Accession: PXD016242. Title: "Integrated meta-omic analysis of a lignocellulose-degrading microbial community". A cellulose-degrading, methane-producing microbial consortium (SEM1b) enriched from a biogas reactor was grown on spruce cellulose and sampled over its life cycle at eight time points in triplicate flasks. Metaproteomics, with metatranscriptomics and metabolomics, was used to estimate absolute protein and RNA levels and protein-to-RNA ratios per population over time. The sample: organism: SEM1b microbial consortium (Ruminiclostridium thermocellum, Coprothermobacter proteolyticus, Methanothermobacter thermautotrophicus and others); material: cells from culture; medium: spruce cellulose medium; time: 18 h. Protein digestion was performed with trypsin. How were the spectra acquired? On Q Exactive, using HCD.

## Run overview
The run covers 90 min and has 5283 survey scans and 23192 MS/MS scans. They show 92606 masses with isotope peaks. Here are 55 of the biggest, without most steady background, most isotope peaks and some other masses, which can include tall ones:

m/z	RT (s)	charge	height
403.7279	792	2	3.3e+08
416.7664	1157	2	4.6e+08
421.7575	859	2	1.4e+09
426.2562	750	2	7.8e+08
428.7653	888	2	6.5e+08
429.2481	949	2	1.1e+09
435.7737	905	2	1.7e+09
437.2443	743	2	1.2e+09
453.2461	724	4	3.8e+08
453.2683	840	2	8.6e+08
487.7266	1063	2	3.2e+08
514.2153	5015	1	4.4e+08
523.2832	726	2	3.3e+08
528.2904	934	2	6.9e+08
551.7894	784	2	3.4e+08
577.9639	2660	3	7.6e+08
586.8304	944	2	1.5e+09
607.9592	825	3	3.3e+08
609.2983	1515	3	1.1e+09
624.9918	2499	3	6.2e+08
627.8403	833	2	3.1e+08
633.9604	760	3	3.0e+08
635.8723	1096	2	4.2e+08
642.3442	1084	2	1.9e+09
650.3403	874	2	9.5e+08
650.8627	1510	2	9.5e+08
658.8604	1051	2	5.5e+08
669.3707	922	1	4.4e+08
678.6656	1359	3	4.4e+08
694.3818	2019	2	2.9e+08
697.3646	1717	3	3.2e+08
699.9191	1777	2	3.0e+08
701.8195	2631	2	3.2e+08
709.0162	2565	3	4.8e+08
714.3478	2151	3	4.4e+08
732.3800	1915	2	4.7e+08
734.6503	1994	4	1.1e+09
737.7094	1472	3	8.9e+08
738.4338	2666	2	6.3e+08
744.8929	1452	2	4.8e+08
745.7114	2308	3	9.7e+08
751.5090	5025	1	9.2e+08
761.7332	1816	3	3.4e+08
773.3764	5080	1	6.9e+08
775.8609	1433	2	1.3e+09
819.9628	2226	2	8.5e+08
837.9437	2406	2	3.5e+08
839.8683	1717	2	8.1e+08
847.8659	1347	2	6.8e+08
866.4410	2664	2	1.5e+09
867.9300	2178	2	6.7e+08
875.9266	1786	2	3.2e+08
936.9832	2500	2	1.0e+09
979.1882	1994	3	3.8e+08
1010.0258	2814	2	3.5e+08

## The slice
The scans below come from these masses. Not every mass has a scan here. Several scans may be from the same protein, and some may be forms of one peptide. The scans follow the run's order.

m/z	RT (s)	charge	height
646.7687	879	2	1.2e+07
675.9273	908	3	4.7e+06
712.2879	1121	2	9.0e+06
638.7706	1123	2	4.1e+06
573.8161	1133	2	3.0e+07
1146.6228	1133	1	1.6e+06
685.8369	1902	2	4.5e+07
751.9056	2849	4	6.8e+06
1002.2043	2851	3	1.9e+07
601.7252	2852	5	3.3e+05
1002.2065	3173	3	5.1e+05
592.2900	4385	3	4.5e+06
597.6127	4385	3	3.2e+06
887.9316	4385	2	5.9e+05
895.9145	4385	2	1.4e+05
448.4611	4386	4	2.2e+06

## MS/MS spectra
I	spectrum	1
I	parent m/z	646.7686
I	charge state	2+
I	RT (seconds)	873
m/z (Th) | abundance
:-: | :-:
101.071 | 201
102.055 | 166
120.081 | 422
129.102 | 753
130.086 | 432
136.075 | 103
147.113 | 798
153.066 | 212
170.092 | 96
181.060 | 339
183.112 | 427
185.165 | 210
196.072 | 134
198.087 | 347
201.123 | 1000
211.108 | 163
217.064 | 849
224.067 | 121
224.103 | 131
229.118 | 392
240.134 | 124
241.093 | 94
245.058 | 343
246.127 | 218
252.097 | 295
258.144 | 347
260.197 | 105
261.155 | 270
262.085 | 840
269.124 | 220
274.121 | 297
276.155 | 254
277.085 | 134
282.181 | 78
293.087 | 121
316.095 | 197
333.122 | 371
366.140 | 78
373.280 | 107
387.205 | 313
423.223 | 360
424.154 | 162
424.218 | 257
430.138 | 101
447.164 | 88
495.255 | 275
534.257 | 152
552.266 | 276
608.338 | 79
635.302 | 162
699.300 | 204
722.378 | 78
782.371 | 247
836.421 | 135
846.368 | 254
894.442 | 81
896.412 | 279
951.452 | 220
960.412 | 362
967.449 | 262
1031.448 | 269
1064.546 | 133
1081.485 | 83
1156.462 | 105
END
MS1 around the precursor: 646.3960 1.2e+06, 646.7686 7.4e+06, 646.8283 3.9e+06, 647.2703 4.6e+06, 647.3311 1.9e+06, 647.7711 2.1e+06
What each peak is:
- y1 +K, 147.113
- y2 +E, 276.155
- y3 +F, 423.223
- y4 +E, 552.266
- y5 +M(+15.99), 699.300
- y6 +F, 846.368
- y7 +N, 960.412
- y8 +A, 1031.448
- b2 +M(+15.99)N, 262.085
- b3 +A, 333.122
- b4 +N, 447.164
- y1-H2O, 129.102
- y1-NH3, 130.086
- y2-H2O, 258.144
- y4-H2O, 534.257
- y5-CH4SO, 635.302
- y6-CH4SO, 782.371
- y7-CH4SO, 896.412
- y8-CH4SO, 967.449
- y9-CH4SO, 1081.485
- b2-CH4SO, 198.087
- b2-NH3, 245.058
- b3-CH4SO, 269.124
- b3-NH3, 316.095
- b4-NH3, 430.138
- FM(+15.99)E internal, 424.154
- Imm-E, 102.055
- Imm-F, 120.081
First choice: M(+15.99)NANFM(+15.99)EFEK (near certain)

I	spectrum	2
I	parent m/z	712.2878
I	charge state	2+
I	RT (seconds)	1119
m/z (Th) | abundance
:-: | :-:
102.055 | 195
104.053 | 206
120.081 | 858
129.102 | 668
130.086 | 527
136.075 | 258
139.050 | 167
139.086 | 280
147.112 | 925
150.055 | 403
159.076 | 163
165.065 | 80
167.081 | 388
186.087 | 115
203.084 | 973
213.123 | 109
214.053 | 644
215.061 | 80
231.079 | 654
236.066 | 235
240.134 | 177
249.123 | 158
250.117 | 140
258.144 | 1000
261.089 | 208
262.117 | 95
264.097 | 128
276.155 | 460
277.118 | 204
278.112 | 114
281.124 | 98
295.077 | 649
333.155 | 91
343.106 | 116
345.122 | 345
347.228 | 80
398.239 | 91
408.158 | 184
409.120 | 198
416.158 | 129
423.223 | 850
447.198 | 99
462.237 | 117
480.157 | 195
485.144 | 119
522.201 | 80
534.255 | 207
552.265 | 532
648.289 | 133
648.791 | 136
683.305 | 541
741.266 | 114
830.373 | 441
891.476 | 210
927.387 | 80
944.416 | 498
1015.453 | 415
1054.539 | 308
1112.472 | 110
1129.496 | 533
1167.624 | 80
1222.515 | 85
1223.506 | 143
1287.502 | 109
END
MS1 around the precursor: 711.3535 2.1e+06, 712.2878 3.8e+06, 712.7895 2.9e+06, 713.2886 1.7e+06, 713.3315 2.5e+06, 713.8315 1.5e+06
Relative to scan 1, the neutral mass is about 131.04 Da heavier. Recurring here: that scan's y1, y2, y3 and y4.
What each peak is:
- y1 +K, 147.112
- y2 +E, 276.155
- y3 +F, 423.223
- y4 +E, 552.265
- y5 +M, 683.305
- y6 +F, 830.373
- y7 +N, 944.416
- y8 +A, 1015.453
- y9 +N, 1129.496
- b2 +M(+15.99)M(+15.99), 295.077
- b3 +N, 409.120
- b4 +A, 480.157
- b6 +NF, 741.266
- y1-H2O, 129.102
- y1-NH3, 130.086
- y2-H2O, 258.144
- y4-H2O, 534.255
- y5-H2O²⁺, 333.155
- y7-NH3, 927.387
- y9-NH3, 1112.472
- b2-CH4SO, 231.079
- b3-CH4SO, 345.122
- b4-CH4SO, 416.158
- NA internal, 186.087
- EF-CO internal, 249.123
- ME internal, 261.089
- NF internal, 262.117
- EF internal, 277.118
- FME internal, 408.158
- NANF internal, 447.198
- NFME internal, 522.201
- Imm-E, 102.055
- Imm-M, 104.053
- Imm-F, 120.081
First choice: M(+15.99)M(+15.99)NANFMEFEK (near certain)

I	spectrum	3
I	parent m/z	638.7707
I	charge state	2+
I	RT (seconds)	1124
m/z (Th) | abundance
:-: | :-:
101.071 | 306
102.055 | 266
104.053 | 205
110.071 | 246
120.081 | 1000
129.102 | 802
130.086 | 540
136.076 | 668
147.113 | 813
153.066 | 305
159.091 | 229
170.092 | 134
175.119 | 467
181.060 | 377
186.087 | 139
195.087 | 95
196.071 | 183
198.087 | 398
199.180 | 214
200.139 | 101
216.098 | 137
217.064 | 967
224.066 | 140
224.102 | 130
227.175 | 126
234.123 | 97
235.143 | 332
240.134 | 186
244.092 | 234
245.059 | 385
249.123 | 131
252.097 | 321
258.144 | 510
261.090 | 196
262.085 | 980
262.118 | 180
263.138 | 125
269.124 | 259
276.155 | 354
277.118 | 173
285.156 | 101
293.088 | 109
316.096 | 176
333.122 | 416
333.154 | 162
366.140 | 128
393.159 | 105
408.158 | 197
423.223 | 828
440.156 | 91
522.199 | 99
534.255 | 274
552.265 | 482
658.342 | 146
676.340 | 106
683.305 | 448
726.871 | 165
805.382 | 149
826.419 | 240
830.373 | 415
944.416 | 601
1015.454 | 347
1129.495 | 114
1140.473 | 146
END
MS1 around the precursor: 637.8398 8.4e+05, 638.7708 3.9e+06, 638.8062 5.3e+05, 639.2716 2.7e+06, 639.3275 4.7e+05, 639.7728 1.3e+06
Compared with scan 1, this peptide measures about 16.00 Da lighter. The peaks in common include that scan's b2, b3, y1, y2, y3 and y4. Moved by the same mass: scan 1's y5 to 683.305, y6 to 830.373, y7 to 944.416, y8 to 1015.454.
What each peak is:
- y1 +K, 147.113
- y2 +E, 276.155
- y3 +F, 423.223
- y4 +E, 552.265
- y5 +M, 683.305
- y6 +F, 830.373
- y7 +N, 944.416
- y8 +A, 1015.454
- y9 +N, 1129.495
- b2 +M(+15.99)N, 262.085
- b3 +A, 333.122
- y1-H2O, 129.102
- y1-NH3, 130.086
- y2-H2O, 258.144
- y4-H2O, 534.255
- y5-H2O²⁺, 333.154
- b2-CH4SO, 198.087
- b2-NH3, 245.059
- b3-CH4SO, 269.124
- b3-NH3, 316.096
- NA internal, 186.087
- NF-CO internal, 234.123
- EF-CO internal, 249.123
- ME internal, 261.090
- NF internal, 262.118
- EF internal, 277.118
- NFM internal, 393.159
- FME internal, 408.158
- NFME internal, 522.199
- Imm-E, 102.055
- Imm-M, 104.053
- Imm-F, 120.081
First choice: M(+15.99)NANFMEFEK (near certain)

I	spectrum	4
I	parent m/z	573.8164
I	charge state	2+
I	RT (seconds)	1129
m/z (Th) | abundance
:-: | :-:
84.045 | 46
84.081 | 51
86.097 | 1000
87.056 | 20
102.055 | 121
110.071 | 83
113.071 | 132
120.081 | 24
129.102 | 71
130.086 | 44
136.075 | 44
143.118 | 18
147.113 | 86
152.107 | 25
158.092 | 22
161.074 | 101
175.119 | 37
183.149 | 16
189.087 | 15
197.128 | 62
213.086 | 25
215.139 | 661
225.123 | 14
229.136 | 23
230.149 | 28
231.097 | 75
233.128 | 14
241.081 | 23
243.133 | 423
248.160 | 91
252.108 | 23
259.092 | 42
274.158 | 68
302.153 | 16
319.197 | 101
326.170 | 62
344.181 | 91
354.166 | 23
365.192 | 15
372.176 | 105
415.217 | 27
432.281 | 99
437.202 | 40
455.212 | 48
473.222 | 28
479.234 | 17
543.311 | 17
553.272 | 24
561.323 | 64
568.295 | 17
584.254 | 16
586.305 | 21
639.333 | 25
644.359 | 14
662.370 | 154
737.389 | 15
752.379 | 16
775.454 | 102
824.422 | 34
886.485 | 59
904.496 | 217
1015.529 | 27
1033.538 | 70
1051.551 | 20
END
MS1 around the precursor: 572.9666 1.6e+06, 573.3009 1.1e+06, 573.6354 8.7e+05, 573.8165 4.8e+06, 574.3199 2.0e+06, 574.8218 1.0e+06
What each peak is:
- y1 +K, 147.113
- y2 +T, 248.160
- y3 +A, 319.197
- y4 +L, 432.281
- y5 +E, 561.323
- y6 +T, 662.370
- y7 +L, 775.454
- y8 +E, 904.496
- y9 +E, 1033.538
- b2 +LE, 243.133
- b3 +E, 372.176
- b5 +LT, 586.305
- y1-H2O, 129.102
- y1-NH3, 130.086
- y2-H2O, 230.149
- y5-H2O, 543.311
- y6-H2O, 644.359
- y8-H2O, 886.485
- y9-H2O, 1015.529
- b2-H2O, 225.123
- b3-H2O, 354.166
- b5-H2O, 568.295
- a2, 215.139
- a3, 344.181
- TE-H2O internal, 213.086
- TE internal, 231.097
- EE-H2O internal, 241.081
- EE internal, 259.092
- TELA internal, 415.217
- EELT internal, 473.222
- Imm-E-H2O, 84.045
- Imm-K-NH3, 84.081
- Imm-L/I, 86.097
- Imm-E, 102.055
First choice: LEELTELATK (near certain)

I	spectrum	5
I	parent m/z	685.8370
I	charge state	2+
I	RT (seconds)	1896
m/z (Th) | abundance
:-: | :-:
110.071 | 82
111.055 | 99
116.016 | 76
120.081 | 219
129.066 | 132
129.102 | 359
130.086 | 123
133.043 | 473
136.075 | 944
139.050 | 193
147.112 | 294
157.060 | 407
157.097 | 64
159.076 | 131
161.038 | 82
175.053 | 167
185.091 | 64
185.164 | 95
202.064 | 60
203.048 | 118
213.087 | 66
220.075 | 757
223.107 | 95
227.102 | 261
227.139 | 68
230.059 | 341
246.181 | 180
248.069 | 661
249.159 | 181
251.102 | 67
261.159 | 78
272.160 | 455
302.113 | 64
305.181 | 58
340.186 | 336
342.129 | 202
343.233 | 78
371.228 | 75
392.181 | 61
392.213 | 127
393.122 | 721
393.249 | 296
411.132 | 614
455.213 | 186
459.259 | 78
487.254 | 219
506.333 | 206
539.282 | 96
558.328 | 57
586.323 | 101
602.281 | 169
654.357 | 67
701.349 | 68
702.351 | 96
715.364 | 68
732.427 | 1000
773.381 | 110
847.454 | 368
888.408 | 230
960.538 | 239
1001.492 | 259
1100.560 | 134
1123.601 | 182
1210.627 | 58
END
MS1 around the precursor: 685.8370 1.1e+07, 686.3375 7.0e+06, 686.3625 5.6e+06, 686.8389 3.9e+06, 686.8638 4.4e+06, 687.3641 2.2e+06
What each peak is:
- y1 +K, 147.112
- y2 +V, 246.181
- y3 +F, 393.249
- y4 +L, 506.333
- y6 +PE, 732.427
- y7 +D, 847.454
- y8 +I, 960.538
- y9 +Y, 1123.601
- y10 +S, 1210.627
- b2 +C(+57.02)S, 248.069
- b3 +Y, 411.132
- y1-H2O, 129.102
- y1-NH3, 130.086
- b2-H2O, 230.059
- b3-H2O, 393.122
- a1, 133.043
- a2, 220.075
- DP-CO internal, 185.091
- DP internal, 213.087
- SY-CO internal, 223.107
- PE internal, 227.102
- SY internal, 251.102
- LF internal, 261.159
- PEL internal, 340.186
- DPE internal, 342.129
- YID internal, 392.181
- IDPE internal, 455.213
- PELF internal, 487.254
- PELFV internal, 586.323
- Imm-F, 120.081
- Imm-Y, 136.075
First choice: C(+57.02)SYIDPELFVK (near certain)
Likely co-fragmented peptide: TGLVIDAYFSGTK/2 at m/z 686.36, with b2 159.076, b3 272.160, y3 305.181, b4 371.228, y4 392.213, y5 539.282, y7 773.381, y8 888.408, y9 1001.492, y10 1100.560

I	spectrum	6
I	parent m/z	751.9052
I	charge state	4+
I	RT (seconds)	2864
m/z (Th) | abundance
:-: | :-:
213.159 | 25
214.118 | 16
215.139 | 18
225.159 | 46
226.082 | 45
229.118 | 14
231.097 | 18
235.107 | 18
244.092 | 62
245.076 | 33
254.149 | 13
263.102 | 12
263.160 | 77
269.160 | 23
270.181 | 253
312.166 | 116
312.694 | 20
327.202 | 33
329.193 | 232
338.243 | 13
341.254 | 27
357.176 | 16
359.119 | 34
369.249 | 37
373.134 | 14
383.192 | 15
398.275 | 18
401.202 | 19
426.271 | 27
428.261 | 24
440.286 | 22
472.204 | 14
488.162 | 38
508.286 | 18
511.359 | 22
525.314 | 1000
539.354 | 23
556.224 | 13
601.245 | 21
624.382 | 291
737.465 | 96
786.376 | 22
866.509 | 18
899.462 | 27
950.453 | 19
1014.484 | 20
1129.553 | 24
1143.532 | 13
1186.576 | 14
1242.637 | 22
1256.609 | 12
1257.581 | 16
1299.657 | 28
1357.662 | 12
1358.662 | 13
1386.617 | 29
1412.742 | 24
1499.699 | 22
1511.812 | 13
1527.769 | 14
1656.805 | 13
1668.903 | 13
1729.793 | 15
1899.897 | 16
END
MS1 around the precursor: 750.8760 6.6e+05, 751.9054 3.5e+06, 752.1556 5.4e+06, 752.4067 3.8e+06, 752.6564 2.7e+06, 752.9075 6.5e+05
What each peak is:
- y3 +PGR, 329.193
- y4 +V, 428.261
- y5 +P, 525.314
- y5²⁺, 263.160
- y6 +V, 624.382
- y6²⁺, 312.694
- y7 +I, 737.465
- y8 +E, 866.509
- b3 +GVL, 270.181
- b4 +V, 369.249
- b5 +G, 426.271
- b6 +L, 539.354
- y3-NH3, 312.166
- y5-NH3, 508.286
- a4, 341.254
- a5, 398.275
- a6, 511.359
- VL internal, 213.159
- LT internal, 215.139
- EN-H2O internal, 226.082
- EV internal, 229.118
- TE internal, 231.097
- EN internal, 244.092
- DE internal, 245.076
- VPG internal, 254.149
- NEI internal, 357.176
- DEN internal, 359.119
- ENE internal, 373.134
- GLTE internal, 401.202
- IDEN internal, 472.204
- DENE internal, 488.162
First choice: GVLVGLTEIGEVHSYIIDENEIVPVPGR (very likely)

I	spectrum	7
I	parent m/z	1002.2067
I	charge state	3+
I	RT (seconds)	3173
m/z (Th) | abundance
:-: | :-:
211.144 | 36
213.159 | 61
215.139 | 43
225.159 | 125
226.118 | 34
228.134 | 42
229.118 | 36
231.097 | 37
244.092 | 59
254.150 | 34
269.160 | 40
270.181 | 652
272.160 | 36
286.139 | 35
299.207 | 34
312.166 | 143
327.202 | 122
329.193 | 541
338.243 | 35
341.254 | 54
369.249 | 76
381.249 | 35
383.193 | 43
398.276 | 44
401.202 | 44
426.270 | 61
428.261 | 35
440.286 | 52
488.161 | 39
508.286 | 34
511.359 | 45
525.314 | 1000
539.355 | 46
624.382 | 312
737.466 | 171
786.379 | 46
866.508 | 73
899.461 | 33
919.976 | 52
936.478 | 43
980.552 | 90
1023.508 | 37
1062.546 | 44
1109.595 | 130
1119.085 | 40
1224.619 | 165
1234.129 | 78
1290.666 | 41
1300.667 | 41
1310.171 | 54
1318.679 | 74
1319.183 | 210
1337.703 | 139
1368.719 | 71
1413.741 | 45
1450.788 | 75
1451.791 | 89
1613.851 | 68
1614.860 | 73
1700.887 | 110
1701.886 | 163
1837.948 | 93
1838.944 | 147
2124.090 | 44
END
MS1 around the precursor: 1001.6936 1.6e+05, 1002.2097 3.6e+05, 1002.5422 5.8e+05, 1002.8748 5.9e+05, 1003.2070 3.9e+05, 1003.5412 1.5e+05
The same neutral mass as scan 6, at another charge, but 5 min later. Recurring here: scan 6's b5, b6, y3, y4, y5, y6, y7 and y8.
What each peak is:
- y3 +PGR, 329.193
- y4 +V, 428.261
- y5 +P, 525.314
- y6 +V, 624.382
- y7 +I, 737.466
- y8 +E, 866.508
- y9 +N, 980.552
- y10 +E, 1109.595
- y11 +D, 1224.619
- y12 +I, 1337.703
- y13 +I, 1450.788
- y14 +Y, 1613.851
- y15 +S, 1700.887
- y16 +H, 1837.948
- y24²⁺, 1318.679
- b3 +GVL, 270.181
- b4 +V, 369.249
- b5 +G, 426.270
- b6 +L, 539.355
- y3-NH3, 312.166
- y5-NH3, 508.286
- y24-NH3²⁺, 1310.171
- a4, 341.254
- a5, 398.276
- a6, 511.359
- VL internal, 213.159
- LT internal, 215.139
- EV internal, 229.118
- TE internal, 231.097
- EN internal, 244.092
- VPG internal, 254.150
- GLT internal, 272.160
- GEV internal, 286.139
- GLTE internal, 401.202
- DENE internal, 488.161
- y24²⁺ isotope, 1319.183
- y13 isotope, 1451.791
- y14 isotope, 1614.860
- y15 isotope, 1701.886
- y16 isotope, 1838.944
First choice: GVLVGLTEIGEVHSYIIDENEIVPVPGR (near certain)

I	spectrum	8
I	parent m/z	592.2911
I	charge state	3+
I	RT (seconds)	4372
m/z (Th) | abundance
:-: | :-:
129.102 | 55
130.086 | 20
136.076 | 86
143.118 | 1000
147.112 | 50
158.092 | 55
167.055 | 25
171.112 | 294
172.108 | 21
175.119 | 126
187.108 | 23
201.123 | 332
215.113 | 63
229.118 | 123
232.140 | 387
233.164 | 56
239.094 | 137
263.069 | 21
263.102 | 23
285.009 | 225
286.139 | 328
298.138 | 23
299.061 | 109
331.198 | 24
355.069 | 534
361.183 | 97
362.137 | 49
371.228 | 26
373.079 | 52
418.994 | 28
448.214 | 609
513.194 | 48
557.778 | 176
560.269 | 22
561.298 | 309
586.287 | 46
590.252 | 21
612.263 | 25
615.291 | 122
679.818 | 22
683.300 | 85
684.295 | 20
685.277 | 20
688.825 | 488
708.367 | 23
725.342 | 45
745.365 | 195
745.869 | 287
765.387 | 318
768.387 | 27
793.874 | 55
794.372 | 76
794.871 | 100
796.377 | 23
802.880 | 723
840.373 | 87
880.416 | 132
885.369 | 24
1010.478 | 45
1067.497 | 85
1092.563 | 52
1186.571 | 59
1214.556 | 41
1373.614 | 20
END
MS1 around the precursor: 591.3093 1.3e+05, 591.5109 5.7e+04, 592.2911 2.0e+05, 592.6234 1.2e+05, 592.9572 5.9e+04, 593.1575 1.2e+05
What each peak is:
- y1 +R, 175.119
- y2 +G, 232.140
- y3 +E, 361.183
- y4 +S, 448.214
- y5 +I, 561.298
- y6 +F, 708.367
- y7 +G, 765.387
- y8 +D, 880.416
- y10 +LV, 1092.563
- y11²⁺ +D(+21.98), 615.291
- y12²⁺ +F, 688.825
- y13²⁺ +I, 745.365
- y14²⁺ +D, 802.880
- b2 +GI, 171.112
- b3 +D, 286.139
- b6 +IFD(+21.98), 683.300
- b7 +L, 796.377
- b9 +VD, 1010.478
- b10 +G, 1067.497
- y1-NH3, 158.092
- y2-NH3, 215.113
- y12-H2O²⁺, 679.818
- y14-H2O²⁺, 793.874
- y14-NH3²⁺, 794.372
- a2, 143.118
- a7, 768.387
- precursor-H2O³⁺, 586.287
- IS internal, 201.123
- ID internal, 229.118
- DIFD(+21.98) internal, 513.194
- y13²⁺ isotope, 745.869
- y14-NH3²⁺ isotope, 794.871
First choice: GIDIFDLVDGFISEGR with a sodium ion in place of a proton (+21.982 Da) (unlocalised) (very likely)

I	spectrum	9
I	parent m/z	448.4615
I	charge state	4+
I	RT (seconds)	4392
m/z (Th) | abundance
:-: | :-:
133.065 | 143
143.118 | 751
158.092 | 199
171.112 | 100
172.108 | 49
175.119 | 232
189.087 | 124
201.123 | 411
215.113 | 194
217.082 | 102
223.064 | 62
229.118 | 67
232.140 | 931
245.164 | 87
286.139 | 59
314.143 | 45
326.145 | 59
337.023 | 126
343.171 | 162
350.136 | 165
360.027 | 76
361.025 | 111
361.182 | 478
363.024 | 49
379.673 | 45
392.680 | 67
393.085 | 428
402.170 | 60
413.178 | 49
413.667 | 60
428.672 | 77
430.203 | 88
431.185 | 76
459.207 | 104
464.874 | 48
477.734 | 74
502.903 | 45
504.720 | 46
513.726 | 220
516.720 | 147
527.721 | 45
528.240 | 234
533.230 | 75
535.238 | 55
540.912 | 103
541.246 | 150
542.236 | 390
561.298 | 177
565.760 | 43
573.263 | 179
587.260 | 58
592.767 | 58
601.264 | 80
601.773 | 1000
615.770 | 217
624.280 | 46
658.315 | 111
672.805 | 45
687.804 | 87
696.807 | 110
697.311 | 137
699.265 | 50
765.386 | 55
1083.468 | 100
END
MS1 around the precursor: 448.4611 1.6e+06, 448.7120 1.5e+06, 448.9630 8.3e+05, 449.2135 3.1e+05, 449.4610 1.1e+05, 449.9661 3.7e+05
Relative to scan 8, the neutral mass is about 15.97 Da heavier. Recurring here: scan 8's b2, b3, y1, y2, y3, y5 and y7. Shifted by that mass, divided by the ion's charge: scan 8's b10 to 1083.468, y12²⁺ to 696.807.
What each peak is:
- y1 +R, 175.119
- y2 +G, 232.140
- y3 +E, 361.182
- y5 +IS, 561.298
- y7 +GF, 765.386
- y10²⁺ +LVD(+37.95), 565.760
- y12²⁺ +FD, 696.807
- b2 +GI, 171.112
- b3 +D, 286.139
- b10, 1083.468
- y1-NH3, 158.092
- y2-NH3, 215.113
- y3-H2O, 343.171
- y4-H2O, 430.203
- y4-NH3, 431.185
- y12-H2O²⁺, 687.804
- a2, 143.118
- y12²⁺ isotope, 697.311
First choice: GIDIFDLVDGFISEGR plus a calcium ion in place of two protons (+37.947 Da), site not determined (very likely)

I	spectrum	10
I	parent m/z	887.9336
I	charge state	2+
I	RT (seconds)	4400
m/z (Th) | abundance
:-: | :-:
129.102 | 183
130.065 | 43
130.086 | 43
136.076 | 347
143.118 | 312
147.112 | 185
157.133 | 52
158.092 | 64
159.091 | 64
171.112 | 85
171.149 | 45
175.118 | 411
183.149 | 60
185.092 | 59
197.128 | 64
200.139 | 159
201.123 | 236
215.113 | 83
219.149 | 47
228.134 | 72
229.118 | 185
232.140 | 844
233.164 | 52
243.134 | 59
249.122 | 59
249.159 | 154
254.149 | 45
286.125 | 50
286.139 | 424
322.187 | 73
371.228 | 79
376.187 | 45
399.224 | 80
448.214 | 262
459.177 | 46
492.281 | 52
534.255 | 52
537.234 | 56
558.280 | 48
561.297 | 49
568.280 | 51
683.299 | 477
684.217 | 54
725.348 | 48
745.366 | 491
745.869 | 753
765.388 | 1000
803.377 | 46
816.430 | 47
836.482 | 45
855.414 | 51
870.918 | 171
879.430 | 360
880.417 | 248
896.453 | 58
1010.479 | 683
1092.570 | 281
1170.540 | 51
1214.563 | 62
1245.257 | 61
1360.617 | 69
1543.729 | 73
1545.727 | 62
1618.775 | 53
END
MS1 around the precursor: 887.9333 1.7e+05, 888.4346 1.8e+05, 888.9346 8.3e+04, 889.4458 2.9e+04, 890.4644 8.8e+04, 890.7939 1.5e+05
The same neutral mass as scan 8, at another charge and at about the same time. Recurring here: scan 8's y1, y2, y4, y5, y7, y8, y10 and y13²⁺.
What each peak is:
- y1 +R, 175.118
- y2 +G, 232.140
- y4 +SE, 448.214
- y5 +I, 561.297
- y7 +GF, 765.388
- y8 +D, 880.417
- y10 +LV, 1092.570
- y13²⁺ +IFD(+21.98), 745.366
- b2 +GI, 171.112
- b3 +D, 286.139
- b4 +I, 399.224
- b6 +FD(+21.98), 683.299
- b9 +LVD, 1010.479
- b11 +GF, 1214.563
- b14 +ISE, 1543.729
- y1-NH3, 158.092
- y2-NH3, 215.113
- a2, 143.118
- a4, 371.228
- IS internal, 201.123
- ID internal, 229.118
- DIF internal, 376.187
- y13²⁺ isotope, 745.869
First choice: GIDIFDLVDGFISEGR + a sodium ion in place of a proton (+21.982 Da) (site open) (very likely)

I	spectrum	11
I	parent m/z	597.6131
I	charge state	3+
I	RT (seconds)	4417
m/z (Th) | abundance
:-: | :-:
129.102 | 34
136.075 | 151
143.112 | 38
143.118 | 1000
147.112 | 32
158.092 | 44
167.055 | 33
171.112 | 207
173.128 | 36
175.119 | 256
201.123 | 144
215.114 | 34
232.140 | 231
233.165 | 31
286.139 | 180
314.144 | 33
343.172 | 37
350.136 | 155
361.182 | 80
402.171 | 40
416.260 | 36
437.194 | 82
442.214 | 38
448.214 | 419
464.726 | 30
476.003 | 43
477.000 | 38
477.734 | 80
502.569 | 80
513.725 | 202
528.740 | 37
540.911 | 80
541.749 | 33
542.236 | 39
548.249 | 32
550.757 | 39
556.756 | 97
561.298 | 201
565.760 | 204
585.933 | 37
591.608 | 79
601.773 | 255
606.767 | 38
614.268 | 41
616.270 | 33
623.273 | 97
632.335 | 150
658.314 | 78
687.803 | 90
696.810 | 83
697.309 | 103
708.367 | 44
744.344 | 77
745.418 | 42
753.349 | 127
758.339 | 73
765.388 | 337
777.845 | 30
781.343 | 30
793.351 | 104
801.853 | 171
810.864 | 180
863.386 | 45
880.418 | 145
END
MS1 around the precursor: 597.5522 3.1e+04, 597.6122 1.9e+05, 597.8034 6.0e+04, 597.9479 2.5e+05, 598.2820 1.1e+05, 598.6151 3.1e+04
Same neutral mass as scan 9, at another charge and at about the same time. A modification may sit on another residue here, which would move the fragments between the two sites. The peaks in common include scan 9's b2, b3, y1, y2, y3, y5, y7 and y12²⁺.
What each peak is:
- y1 +R, 175.119
- y2 +G, 232.140
- y3 +E, 361.182
- y4 +S, 448.214
- y5 +I, 561.298
- y6 +F, 708.367
- y7 +G, 765.388
- y8 +D, 880.418
- y11²⁺ +D(+37.95)LV, 623.273
- y12²⁺ +F, 696.810
- y13²⁺ +I, 753.349
- y13³⁺, 502.569
- y14²⁺ +D, 810.864
- y14³⁺, 540.911
- b2 +GI, 171.112
- b3 +D, 286.139
- y1-NH3, 158.092
- y2-NH3, 215.114
- y3-H2O, 343.172
- y8-NH3, 863.386
- y11-H2O²⁺, 614.268
- y12-H2O²⁺, 687.803
- y13-H2O²⁺, 744.344
- y14-H2O²⁺, 801.853
- a2, 143.118
- precursor-H2O³⁺, 591.608
- IS-CO internal, 173.128
- IS internal, 201.123
- y12²⁺ isotope, 697.309
First choice: GIDIFDLVDGFISEGR with a calcium ion in place of two protons (+37.947 Da); the site is not settled (very likely)

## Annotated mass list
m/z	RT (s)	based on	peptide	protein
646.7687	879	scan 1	M(+15.99)NANFM(+15.99)EFEK	Citrate synthase (A3DJU4)
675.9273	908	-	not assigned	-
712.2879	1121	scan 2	M(+15.99)M(+15.99)NANFMEFEK	Citrate synthase (A3DJU4)
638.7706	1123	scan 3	M(+15.99)NANFMEFEK	Citrate synthase (A3DJU4)
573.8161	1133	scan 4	LEELTELATK	Citrate synthase (A3DJU4)
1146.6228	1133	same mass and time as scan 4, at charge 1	LEELTELATK	Citrate synthase (A3DJU4)
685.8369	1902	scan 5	C(+57.02)SYIDPELFVK	Citrate synthase (A3DJU4)
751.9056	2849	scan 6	GVLVGLTEIGEVHSYIIDENEIVPVPGR	Citrate synthase (A3DJU4)
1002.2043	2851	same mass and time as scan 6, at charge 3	GVLVGLTEIGEVHSYIIDENEIVPVPGR	Citrate synthase (A3DJU4)
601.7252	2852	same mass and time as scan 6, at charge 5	GVLVGLTEIGEVHSYIIDENEIVPVPGR	Citrate synthase (A3DJU4)
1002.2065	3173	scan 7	GVLVGLTEIGEVHSYIIDENEIVPVPGR	Citrate synthase (A3DJU4)
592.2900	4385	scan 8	GIDIFDLVDGFISEGR and a sodium ion in place of a proton (+21.982 Da), position not fixed by the fragments	Citrate synthase (A3DJU4)
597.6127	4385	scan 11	GIDIFDLVDGFISEGR with a calcium ion in place of two protons (+37.947 Da) (unlocalised)	Citrate synthase (A3DJU4)
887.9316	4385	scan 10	GIDIFDLVDGFISEGR with a sodium ion in place of a proton (+21.982 Da) (unlocalised)	Citrate synthase (A3DJU4)
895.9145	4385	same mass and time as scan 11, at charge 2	GIDIFDLVDGFISEGR with a calcium ion in place of two protons (+37.947 Da) (unlocalised)	Citrate synthase (A3DJU4)
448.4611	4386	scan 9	GIDIFDLVDGFISEGR with a calcium ion in place of two protons (+37.947 Da); the site is not settled	Citrate synthase (A3DJU4)

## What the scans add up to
- Scans 1, 2, 3, 4, 5, 6, 7, 8, 9, 10 and 11: 6 peptides of Citrate synthase (Cthe_3027, A3DJU4, Acetivibrio thermocellus). These scans cover residues 1-11, 14-34, 48-75 and 80-95 of its 456 residues.